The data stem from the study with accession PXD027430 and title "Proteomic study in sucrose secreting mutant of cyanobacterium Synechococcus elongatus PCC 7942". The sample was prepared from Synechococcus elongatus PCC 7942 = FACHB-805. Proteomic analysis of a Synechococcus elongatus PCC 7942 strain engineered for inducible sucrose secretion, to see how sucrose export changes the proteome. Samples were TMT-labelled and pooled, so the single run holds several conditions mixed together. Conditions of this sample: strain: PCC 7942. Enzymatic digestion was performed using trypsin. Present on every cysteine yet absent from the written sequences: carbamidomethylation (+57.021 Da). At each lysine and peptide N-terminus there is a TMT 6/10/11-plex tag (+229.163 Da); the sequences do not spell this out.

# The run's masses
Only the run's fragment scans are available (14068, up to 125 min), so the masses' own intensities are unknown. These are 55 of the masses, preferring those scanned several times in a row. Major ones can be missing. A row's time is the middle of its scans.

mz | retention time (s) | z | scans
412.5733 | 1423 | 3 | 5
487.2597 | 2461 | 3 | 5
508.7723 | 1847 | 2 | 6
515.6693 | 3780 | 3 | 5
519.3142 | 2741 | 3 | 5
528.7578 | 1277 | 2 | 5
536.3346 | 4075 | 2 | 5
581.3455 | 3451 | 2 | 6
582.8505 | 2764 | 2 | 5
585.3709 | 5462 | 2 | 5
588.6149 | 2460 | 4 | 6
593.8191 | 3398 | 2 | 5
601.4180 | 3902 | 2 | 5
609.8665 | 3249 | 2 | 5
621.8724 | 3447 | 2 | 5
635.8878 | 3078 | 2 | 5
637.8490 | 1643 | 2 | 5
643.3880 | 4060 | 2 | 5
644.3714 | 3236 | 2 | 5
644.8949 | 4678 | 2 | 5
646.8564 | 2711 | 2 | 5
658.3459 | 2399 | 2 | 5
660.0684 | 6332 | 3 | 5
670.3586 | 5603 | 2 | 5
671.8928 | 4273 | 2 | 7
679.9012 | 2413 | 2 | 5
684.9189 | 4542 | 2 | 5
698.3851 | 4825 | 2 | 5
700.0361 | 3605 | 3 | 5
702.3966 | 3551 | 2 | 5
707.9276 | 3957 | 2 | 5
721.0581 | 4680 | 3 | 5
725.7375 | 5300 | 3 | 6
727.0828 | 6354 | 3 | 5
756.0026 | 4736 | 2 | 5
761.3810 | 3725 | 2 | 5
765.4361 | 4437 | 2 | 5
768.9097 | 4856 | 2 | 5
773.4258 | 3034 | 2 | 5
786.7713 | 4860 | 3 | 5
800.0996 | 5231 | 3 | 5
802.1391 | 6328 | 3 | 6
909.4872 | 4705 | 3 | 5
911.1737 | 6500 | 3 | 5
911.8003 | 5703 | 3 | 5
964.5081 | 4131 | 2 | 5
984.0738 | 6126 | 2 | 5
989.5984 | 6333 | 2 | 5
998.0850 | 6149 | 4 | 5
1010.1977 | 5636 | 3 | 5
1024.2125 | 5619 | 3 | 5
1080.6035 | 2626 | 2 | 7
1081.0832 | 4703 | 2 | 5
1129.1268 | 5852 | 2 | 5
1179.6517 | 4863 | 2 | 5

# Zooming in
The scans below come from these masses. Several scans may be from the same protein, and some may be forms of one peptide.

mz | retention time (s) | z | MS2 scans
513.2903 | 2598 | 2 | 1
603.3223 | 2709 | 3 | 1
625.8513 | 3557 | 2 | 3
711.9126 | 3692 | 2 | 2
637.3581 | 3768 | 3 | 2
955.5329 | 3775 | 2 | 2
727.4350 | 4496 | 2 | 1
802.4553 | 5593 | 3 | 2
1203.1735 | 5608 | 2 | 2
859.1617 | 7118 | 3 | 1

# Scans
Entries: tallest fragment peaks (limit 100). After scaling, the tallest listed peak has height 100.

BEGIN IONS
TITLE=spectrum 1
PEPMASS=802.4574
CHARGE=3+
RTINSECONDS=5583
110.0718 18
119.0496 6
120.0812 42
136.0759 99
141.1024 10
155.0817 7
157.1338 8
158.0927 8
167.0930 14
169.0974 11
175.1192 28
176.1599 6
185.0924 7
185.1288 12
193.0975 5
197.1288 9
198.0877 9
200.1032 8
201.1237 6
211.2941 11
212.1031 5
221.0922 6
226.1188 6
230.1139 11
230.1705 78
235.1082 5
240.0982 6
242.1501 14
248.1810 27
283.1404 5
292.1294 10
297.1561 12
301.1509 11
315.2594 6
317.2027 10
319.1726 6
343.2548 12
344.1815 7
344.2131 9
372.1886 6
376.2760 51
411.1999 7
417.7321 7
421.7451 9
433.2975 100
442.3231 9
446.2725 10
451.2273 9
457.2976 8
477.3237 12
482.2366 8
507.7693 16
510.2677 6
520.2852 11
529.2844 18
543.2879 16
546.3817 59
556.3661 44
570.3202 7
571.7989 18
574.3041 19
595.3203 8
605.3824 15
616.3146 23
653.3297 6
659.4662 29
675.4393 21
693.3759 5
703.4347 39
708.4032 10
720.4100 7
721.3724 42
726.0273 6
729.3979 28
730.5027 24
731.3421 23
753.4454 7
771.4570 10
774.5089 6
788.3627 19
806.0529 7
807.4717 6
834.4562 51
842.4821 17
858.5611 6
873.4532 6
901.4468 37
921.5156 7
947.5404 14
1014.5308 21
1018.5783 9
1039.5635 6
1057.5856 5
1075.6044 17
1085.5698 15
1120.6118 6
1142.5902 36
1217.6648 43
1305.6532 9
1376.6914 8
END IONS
Interpretation: NTEFLLAGLPAQNVLLYGSR [0.90]
From: ATPase (Synpcc7942_0255, Q31RN2)
Peak identities: 120.08 is imm. F, 136.08 is imm. Y, 158.09 is y1-17, 175.12 is y1, 230.17 is tag ion, 242.15 is int. LAG, 297.16 is int. PAQ, 319.17 is y3, 344.21 is b1, 411.20 is int. PAQN, 482.24 is y4, 510.27 is int. PAQNV, 574.30 is b3, 595.32 is y5, 693.38 is a4, 708.40 is y6, 721.37 is b4, 807.47 is y7, 834.46 is b5, 921.52 is y8, 947.54 is b6, 1018.58 is b7, 1057.59 is b8-18, 1075.60 is b8, 1120.61 is y10, 1217.66 is y11

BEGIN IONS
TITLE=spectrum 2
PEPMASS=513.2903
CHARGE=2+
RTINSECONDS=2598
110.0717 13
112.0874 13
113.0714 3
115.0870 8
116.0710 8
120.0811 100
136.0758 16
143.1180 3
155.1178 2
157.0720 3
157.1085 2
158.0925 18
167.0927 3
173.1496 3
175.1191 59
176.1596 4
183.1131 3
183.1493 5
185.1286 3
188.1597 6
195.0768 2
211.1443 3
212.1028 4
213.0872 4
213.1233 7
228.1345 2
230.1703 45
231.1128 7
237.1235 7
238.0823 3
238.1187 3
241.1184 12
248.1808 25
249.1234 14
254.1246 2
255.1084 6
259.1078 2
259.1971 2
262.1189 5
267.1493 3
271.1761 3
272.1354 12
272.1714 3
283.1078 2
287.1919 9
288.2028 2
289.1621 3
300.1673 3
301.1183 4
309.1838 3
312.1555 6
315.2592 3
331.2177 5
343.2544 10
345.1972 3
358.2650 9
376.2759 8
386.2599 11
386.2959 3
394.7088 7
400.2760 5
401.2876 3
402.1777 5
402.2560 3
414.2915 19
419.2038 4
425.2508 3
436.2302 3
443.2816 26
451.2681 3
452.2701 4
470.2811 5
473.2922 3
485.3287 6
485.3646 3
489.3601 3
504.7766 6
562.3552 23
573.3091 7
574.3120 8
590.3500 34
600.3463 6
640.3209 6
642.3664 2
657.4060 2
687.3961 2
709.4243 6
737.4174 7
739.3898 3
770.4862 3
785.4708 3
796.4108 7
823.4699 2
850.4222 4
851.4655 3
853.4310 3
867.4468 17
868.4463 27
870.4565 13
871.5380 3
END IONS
Interpretation: GVGFFNR [0.99]
From: ATPase (Synpcc7942_0255, Q31RN2)
Peak identities: 112.09 is imm. R-17, 120.08 is imm. F, 157.11 is y1-18, 158.09 is y1-17, 175.12 is y1, 230.17 is tag ion, 259.20 is a1, 272.14 is y2-17, 287.19 is b1, 289.16 is y2, 358.27 is a2, 386.26 is b2, 419.20 is y3-17, 436.23 is y3, 443.28 is b3, 504.78 is parent-17(2+), 562.36 is a4, 590.35 is b4, 640.32 is y5, 709.42 is a5, 737.42 is b5, 739.39 is y6, 823.47 is a6, 851.47 is b6

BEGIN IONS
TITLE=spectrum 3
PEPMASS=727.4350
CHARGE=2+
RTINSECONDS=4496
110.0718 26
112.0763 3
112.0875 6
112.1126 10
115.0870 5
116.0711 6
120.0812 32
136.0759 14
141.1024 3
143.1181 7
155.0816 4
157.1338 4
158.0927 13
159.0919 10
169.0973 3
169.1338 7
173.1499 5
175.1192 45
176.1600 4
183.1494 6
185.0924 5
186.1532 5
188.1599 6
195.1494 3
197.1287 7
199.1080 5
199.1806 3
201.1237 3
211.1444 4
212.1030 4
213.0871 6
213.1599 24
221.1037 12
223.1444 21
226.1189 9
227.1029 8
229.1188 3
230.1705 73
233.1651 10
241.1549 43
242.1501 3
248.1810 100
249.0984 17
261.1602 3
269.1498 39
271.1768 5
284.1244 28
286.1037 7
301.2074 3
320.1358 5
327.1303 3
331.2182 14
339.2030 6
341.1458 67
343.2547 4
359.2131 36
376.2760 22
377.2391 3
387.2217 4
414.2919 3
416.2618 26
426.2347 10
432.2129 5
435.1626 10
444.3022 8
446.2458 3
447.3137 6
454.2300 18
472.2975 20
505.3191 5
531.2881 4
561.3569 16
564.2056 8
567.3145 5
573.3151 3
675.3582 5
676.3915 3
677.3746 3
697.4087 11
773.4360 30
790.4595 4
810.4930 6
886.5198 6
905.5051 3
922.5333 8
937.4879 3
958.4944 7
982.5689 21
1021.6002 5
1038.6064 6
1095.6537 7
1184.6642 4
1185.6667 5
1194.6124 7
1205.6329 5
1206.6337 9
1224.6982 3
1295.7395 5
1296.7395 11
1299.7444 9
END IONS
Interpretation: ELPQILDQLR [0.99]
From: ATPase (Synpcc7942_0255, Q31RN2)
Peak identities: 112.09 is imm. R-17, 158.09 is y1-17, 175.12 is y1, 230.17 is tag ion, 271.18 is y2-17, 331.22 is a1, 359.21 is b1, 416.26 is y3, 444.30 is a2, 472.30 is b2, 531.29 is y4, 697.41 is b4, 810.49 is b5, 982.57 is y8, 1038.61 is b7, 1095.65 is y9

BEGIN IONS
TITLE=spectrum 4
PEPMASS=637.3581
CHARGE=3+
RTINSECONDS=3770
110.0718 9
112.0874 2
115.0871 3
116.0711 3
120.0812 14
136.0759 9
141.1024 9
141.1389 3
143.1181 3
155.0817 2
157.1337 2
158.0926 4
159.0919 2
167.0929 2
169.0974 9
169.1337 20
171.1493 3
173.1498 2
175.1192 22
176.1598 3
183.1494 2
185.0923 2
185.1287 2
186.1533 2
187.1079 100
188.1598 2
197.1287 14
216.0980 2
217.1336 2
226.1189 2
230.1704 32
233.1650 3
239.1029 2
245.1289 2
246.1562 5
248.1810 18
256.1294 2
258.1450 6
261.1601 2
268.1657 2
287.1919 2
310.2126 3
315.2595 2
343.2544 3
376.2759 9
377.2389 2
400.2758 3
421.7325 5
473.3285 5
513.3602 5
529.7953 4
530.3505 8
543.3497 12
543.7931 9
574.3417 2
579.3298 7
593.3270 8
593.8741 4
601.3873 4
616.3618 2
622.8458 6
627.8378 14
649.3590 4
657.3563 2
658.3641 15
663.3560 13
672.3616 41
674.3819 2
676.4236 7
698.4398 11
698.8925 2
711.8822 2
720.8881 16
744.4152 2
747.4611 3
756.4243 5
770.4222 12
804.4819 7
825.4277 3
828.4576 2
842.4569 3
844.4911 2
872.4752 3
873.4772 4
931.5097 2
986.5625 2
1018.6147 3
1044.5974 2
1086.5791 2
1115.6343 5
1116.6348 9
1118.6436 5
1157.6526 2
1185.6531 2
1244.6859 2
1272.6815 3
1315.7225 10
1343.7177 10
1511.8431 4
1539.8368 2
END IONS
Interpretation: TERPEPFVSAPVIAPA [0.99]
From: Low amplitude and bright protein LabA (labA, Q31LZ8)
Peak identities: 112.09 is imm. R-17, 120.08 is imm. F, 169.10 is y2-18, 187.11 is y2, 230.17 is tag ion, 256.13 is int. SAP, 258.15 is y3, 268.17 is int. APV, 310.21 is int. PVI, 421.73 is b5(2+), 543.79 is b7(2+), 593.33 is b8(2+), 616.36 is b3, 627.84 is b9-18(2+), 663.36 is b10-18(2+), 672.36 is b10(2+), 711.88 is b11-18(2+), 720.89 is b11(2+), 770.42 is b12(2+), 825.43 is b5-17, 842.46 is b5, 1086.58 is b7, 1157.65 is a8, 1185.65 is b8, 1244.69 is a9, 1272.68 is b9, 1315.72 is a10, 1343.72 is b10, 1511.84 is a12, 1539.84 is b12

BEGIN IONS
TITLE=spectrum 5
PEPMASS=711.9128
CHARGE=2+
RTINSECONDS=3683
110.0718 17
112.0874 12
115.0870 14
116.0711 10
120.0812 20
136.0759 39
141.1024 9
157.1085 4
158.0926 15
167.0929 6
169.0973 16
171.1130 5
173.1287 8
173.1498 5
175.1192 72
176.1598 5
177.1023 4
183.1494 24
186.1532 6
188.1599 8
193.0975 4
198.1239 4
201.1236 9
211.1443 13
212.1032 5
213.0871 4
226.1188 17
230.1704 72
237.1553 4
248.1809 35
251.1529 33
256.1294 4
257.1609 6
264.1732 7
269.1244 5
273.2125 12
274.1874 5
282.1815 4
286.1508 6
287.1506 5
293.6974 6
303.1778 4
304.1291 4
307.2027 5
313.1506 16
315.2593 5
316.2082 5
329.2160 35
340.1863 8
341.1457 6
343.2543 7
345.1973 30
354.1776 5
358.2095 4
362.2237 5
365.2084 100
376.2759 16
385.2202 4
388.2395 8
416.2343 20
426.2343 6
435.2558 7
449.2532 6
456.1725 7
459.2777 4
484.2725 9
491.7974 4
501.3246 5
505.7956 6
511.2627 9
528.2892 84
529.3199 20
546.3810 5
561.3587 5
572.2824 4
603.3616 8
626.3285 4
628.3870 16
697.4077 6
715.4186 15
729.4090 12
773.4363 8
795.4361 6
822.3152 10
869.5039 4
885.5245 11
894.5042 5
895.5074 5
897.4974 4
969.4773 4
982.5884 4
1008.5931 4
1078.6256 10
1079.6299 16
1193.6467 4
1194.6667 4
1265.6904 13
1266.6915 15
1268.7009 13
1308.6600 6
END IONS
Interpretation: DALVSLGYTVR [0.99]
From: Low amplitude and bright protein LabA (labA, Q31LZ8)
Peak identities: 112.09 is imm. R-17, 136.08 is imm. Y, 157.11 is y1-18, 158.09 is y1-17, 175.12 is y1, 230.17 is tag ion, 257.16 is y2-17, 274.19 is y2, 345.20 is b1, 358.21 is y3-17, 388.24 is a2, 416.23 is b2, 501.32 is a3, 529.32 is b3, 628.39 is b4, 697.41 is b5-18, 715.42 is b5, 795.44 is y7, 885.52 is b7, 894.50 is y8, 895.51 is y8 isotope, 1078.63 is y10

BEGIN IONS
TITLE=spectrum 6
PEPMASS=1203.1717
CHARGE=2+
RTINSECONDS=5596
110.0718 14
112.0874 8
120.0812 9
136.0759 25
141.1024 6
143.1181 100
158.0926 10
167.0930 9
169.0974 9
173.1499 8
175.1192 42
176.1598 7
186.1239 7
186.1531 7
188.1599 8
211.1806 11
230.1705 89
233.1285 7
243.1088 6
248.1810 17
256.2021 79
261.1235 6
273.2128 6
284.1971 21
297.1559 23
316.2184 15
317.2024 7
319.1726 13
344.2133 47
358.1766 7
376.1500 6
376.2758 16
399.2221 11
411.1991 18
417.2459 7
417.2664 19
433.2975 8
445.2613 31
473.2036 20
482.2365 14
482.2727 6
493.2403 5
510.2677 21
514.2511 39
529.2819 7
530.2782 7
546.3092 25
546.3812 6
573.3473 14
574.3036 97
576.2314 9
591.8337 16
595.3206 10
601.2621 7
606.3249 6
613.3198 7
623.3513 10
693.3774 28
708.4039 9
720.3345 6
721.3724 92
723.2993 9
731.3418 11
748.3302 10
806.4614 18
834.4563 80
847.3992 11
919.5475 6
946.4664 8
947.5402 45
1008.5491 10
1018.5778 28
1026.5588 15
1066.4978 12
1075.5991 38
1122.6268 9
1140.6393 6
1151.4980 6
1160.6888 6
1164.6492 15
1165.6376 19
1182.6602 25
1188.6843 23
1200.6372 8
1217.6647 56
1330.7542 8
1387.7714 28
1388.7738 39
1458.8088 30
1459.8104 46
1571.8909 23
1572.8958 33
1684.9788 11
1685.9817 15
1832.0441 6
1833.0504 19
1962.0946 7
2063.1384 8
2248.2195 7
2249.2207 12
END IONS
Same neutral mass as scan 1, at another charge and at about the same time. Recurring here: scan 1's b7, b8, y1, y3, y4, y5, y6 and y11.
Interpretation: NTEFLLAGLPAQNVLLYGSR [0.99]
From: ATPase (Synpcc7942_0255, Q31RN2)
Peak identities: 112.09 is imm. R-17, 120.08 is imm. F, 136.08 is imm. Y, 141.10 is int. PA-28, 158.09 is y1-17, 169.10 is int. PA, 175.12 is y1, 230.17 is tag ion, 243.11 is int. QN, 297.16 is int. PAQ, 316.22 is a1, 319.17 is y3, 344.21 is b1, 411.20 is int. PAQN, 417.27 is a2, 445.26 is b2, 482.24 is y4, 510.27 is int. PAQNV, 546.31 is a3, 574.30 is b3, 595.32 is y5, 623.35 is int. PAQNVL, 693.38 is a4, 708.40 is y6, 721.37 is b4, 806.46 is a5, 834.46 is b5, 919.55 is a6, 947.54 is b6, 1018.58 is b7, 1075.60 is b8, 1160.69 is a9, 1188.68 is b9, 1200.64 is y11-17, 1217.66 is y11, 1330.75 is y12, 1387.77 is y13, 1388.77 is y13 isotope, 1458.81 is y14, 1459.81 is y14 isotope, 1571.89 is y15, 1572.90 is y15 isotope, 1684.98 is y16, 1685.98 is y16 isotope, 1832.04 is y17

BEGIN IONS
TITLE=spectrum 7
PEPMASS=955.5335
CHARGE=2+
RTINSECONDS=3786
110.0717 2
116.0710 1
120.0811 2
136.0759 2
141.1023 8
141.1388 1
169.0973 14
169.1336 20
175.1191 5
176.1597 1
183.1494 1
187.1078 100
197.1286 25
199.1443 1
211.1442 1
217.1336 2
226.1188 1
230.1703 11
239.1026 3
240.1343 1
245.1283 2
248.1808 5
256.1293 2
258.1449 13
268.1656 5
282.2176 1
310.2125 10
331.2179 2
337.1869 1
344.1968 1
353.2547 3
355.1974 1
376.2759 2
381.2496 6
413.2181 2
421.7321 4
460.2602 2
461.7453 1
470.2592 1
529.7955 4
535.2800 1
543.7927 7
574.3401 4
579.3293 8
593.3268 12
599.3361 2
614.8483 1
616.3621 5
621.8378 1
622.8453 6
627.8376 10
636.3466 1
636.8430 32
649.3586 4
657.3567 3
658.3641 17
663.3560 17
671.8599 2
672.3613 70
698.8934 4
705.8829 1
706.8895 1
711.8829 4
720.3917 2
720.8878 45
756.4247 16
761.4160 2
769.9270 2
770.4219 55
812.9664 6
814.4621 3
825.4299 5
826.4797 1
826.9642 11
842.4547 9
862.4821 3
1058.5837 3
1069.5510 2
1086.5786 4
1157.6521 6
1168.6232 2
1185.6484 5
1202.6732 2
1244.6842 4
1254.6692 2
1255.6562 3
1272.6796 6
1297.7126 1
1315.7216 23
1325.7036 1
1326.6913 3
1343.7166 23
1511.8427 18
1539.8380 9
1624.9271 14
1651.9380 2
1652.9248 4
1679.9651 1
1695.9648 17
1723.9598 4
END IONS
The same neutral mass as scan 4, in a different charge state and at about the same time. The peaks in common include scan 4's b9, b10, b10(2+), b11(2+), b12, b12(2+), y2 and y3.
Interpretation: TERPEPFVSAPVIAPA [0.99]
From: Low amplitude and bright protein LabA (labA, Q31LZ8)
Peak identities: 120.08 is imm. F, 169.10 is y2-18, 169.13 is int. PV-28, 187.11 is y2, 197.13 is int. PV, 217.13 is int. PF-28, 230.17 is tag ion, 240.13 is y3-18, 245.13 is int. PF, 256.13 is int. SAP, 258.14 is y3, 268.17 is int. APV, 310.21 is int. PVI, 331.22 is b1, 344.20 is int. PFV, 355.20 is int. VSAP, 381.25 is int. APVI, 460.26 is b2, 593.33 is b8(2+), 599.34 is b3-17, 616.36 is b3, 627.84 is b9-18(2+), 636.84 is b9(2+), 663.36 is b10-18(2+), 672.36 is b10(2+), 711.88 is b11-18(2+), 720.89 is b11(2+), 761.42 is b12-18(2+), 770.42 is b12(2+), 814.46 is a5, 825.43 is b5-17, 826.96 is b13(2+), 842.45 is b5, 862.48 is b14(2+), 1058.58 is a7, 1069.55 is b7-17, 1086.58 is b7, 1157.65 is a8, 1168.62 is b8-17, 1185.65 is b8, 1244.68 is a9, 1254.67 is b9-18, 1255.66 is b9-17, 1272.68 is b9, 1315.72 is a10, 1325.70 is b10-18, 1326.69 is b10-17, 1343.72 is b10, 1511.84 is a12, 1539.84 is b12, 1624.93 is a13, 1652.92 is b13, 1695.96 is a14, 1723.96 is b14

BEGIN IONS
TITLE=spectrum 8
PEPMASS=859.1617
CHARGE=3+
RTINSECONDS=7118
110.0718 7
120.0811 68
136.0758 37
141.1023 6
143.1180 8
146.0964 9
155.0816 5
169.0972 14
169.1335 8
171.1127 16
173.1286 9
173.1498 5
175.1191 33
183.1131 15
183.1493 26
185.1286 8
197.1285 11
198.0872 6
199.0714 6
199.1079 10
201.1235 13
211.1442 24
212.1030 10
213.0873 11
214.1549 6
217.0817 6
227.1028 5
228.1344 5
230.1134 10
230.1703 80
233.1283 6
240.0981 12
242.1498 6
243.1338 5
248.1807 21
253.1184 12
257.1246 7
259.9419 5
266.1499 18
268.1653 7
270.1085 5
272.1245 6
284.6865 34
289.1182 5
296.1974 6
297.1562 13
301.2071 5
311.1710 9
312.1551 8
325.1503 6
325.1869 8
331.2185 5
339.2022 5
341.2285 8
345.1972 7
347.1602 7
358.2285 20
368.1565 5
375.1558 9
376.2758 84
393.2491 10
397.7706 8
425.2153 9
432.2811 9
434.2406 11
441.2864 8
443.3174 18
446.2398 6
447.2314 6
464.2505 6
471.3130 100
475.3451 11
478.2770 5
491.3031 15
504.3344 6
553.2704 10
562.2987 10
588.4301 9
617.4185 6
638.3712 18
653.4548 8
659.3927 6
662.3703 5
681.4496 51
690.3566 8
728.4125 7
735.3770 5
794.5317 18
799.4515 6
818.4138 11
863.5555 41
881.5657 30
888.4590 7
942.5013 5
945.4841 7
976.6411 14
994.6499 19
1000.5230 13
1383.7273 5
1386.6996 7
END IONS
Interpretation: AGIPILSLPTPPAPAQQQLSLFS [0.90]
From: DUF72 domain-containing protein (Synpcc7942_2024, Q31LL5)
Peak identities: 120.08 is imm. F, 230.17 is tag ion, 253.12 is y2, 266.15 is int. PPA, 268.17 is int. GIP, 297.16 is int. PAQ, 301.21 is b1, 358.23 is b2, 425.22 is int. PAQQ, 434.24 is int. PPAPA, 443.32 is a3, 464.25 is int. PTPPA, 471.31 is b3, 553.27 is int. PAQQQ, 562.30 is int. PPAPAQ, 653.45 is a5, 681.45 is b5, 794.53 is b6, 863.56 is b7-18, 881.57 is b7, 976.64 is b8-18, 994.65 is b8, 1383.73 is y13

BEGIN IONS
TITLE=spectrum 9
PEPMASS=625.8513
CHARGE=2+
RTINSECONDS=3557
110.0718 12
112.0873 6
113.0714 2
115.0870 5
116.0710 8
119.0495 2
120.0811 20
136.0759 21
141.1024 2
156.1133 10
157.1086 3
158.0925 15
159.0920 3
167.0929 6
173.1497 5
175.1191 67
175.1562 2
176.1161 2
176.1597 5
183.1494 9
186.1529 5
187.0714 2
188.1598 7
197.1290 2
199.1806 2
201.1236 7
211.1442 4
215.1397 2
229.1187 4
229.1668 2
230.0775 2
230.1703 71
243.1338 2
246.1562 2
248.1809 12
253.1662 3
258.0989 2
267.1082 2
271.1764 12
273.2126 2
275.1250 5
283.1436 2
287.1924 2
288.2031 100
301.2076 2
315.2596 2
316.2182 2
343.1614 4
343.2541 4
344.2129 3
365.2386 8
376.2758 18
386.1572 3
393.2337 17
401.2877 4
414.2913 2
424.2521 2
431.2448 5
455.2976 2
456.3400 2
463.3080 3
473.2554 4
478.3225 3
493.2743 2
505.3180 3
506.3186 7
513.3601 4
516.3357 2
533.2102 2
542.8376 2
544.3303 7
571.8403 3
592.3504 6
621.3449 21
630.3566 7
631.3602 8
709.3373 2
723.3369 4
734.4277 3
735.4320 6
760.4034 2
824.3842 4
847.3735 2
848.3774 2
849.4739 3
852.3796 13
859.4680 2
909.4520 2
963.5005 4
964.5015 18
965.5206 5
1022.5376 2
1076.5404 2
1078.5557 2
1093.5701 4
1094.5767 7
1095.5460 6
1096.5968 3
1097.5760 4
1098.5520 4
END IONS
Interpretation: YIDLNDIR [0.99]
From: Low amplitude and bright protein LabA (labA, Q31LZ8)
Peak identities: 112.09 is imm. R-17, 136.08 is imm. Y, 157.11 is y1-18, 158.09 is y1-17, 175.12 is y1, 230.17 is tag ion, 271.18 is y2-17, 288.20 is y2, 343.16 is int. DLN, 365.24 is a1, 393.23 is b1, 478.32 is a2, 506.32 is b2, 621.34 is b3, 630.36 is y5, 734.43 is b4, 963.50 is b6

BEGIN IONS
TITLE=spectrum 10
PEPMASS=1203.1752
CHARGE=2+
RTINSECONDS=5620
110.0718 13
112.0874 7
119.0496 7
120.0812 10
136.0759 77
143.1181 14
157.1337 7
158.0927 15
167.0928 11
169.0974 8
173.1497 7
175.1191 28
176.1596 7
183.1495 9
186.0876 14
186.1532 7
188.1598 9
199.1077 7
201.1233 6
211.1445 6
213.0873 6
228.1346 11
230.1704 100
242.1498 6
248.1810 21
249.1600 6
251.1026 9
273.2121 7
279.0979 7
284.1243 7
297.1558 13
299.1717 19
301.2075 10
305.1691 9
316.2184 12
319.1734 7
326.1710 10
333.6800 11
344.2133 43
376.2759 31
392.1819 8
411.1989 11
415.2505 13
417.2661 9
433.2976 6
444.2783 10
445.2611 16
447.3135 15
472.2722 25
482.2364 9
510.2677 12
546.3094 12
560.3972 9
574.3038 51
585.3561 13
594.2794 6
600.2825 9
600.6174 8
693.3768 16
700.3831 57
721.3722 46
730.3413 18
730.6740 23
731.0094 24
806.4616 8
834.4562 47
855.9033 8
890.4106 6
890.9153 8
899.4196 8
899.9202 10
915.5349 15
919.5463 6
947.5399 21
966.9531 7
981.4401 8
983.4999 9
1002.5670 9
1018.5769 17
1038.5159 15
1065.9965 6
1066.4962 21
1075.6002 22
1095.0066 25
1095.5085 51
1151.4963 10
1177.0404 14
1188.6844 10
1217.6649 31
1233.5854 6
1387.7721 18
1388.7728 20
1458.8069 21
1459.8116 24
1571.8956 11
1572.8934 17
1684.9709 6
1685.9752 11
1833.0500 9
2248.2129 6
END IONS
The same precursor as scan 6 and at about the same time. Recurring here: scan 6's y1, y3, y4, y11, y13, y14, y15 and y16.
Interpretation: NTEFLLAGLPAQNVLLYGSR [0.99]
From: ATPase (Synpcc7942_0255, Q31RN2)
Peak identities: 112.09 is imm. R-17, 120.08 is imm. F, 136.08 is imm. Y, 158.09 is y1-17, 175.12 is y1, 230.17 is tag ion, 242.15 is int. LAG, 297.16 is int. PAQ, 316.22 is a1, 319.17 is y3, 344.21 is b1, 411.20 is int. PAQN, 417.27 is a2, 445.26 is b2, 482.24 is y4, 510.27 is int. PAQNV, 546.31 is a3, 574.30 is b3, 693.38 is a4, 721.37 is b4, 806.46 is a5, 834.46 is b5, 919.55 is a6, 947.54 is b6, 1018.58 is b7, 1075.60 is b8, 1188.68 is b9, 1217.66 is y11, 1387.77 is y13, 1388.77 is y13 isotope, 1458.81 is y14, 1459.81 is y14 isotope, 1571.90 is y15, 1572.89 is y15 isotope, 1684.97 is y16, 1685.98 is y16 isotope

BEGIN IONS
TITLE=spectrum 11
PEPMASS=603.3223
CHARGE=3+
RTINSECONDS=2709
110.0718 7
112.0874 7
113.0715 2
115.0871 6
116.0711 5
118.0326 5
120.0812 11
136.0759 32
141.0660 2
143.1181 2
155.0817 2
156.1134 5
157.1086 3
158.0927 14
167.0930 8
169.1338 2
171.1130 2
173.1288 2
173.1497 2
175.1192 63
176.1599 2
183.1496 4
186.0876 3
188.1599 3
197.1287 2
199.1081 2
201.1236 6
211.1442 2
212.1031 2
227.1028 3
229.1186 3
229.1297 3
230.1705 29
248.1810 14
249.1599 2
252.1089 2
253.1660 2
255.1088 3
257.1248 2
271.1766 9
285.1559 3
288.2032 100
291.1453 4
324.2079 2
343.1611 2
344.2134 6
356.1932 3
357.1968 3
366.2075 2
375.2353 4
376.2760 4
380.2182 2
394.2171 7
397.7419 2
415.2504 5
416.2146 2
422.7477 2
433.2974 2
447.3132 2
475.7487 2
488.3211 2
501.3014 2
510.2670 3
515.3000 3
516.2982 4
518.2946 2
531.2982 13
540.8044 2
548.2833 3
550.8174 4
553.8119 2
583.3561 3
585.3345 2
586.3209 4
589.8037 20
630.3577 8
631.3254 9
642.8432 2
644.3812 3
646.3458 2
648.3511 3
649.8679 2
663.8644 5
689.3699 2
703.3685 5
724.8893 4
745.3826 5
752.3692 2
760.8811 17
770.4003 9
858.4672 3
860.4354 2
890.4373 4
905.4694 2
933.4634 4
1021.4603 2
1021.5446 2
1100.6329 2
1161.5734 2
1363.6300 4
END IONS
Against scan 9, this peptide measures about 557.26 Da heavier. Shared peaks include that scan's y1, y2 and y5.
Interpretation: NATDRYIDLNDIR [0.99]
From: Low amplitude and bright protein LabA (labA, Q31LZ8)
Peak identities: 112.09 is imm. R-17, 136.08 is imm. Y, 157.11 is y1-18, 158.09 is y1-17, 175.12 is y1, 201.12 is int. ID-28, 229.12 is int. ID, 230.17 is tag ion, 271.18 is y2-17, 288.20 is y2, 343.16 is int. DLN, 344.21 is b1, 394.22 is b5(2+), 415.25 is b2, 475.75 is b6(2+), 516.30 is b3, 548.28 is int. DRYI, 589.80 is b8(2+), 630.36 is y5, 631.33 is b4, 646.35 is b9(2+), 703.37 is b10(2+), 745.38 is y6, 752.37 is b11-17(2+), 760.88 is b11(2+), 770.40 is b5-17, 858.47 is y7, 933.46 is b6-17, 1161.57 is b8-17

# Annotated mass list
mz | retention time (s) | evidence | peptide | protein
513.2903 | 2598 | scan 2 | GVGFFNR | ATPase (Q31RN2)
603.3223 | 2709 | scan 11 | NATDRYIDLNDIR | labA
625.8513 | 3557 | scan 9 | YIDLNDIR | labA
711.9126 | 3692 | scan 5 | DALVSLGYTVR | labA
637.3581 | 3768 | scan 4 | TERPEPFVSAPVIAPA | labA
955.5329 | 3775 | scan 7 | TERPEPFVSAPVIAPA | labA
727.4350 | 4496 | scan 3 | ELPQILDQLR | ATPase (Q31RN2)
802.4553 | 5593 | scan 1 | NTEFLLAGLPAQNVLLYGSR | ATPase (Q31RN2)
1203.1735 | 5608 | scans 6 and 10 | NTEFLLAGLPAQNVLLYGSR | ATPase (Q31RN2)
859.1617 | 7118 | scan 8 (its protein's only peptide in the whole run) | AGIPILSLPTPPAPAQQQLSLFS | DUF72 domain-containing protein (Q31LL5) (rests on one peptide)

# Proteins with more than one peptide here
- Scans 1, 2, 3, 6 and 10: 3 peptides of ATPase (Synpcc7942_0255, Q31RN2). These scans cover residues 168-174, 212-231 and 263-272 of its 426 residues.
- Scans 4, 5, 7, 9 and 11: 4 peptides of Low amplitude and bright protein LabA (labA, Q31LZ8). These scans cover residues 65-75, 153-165 and 171-186 of its 186 residues.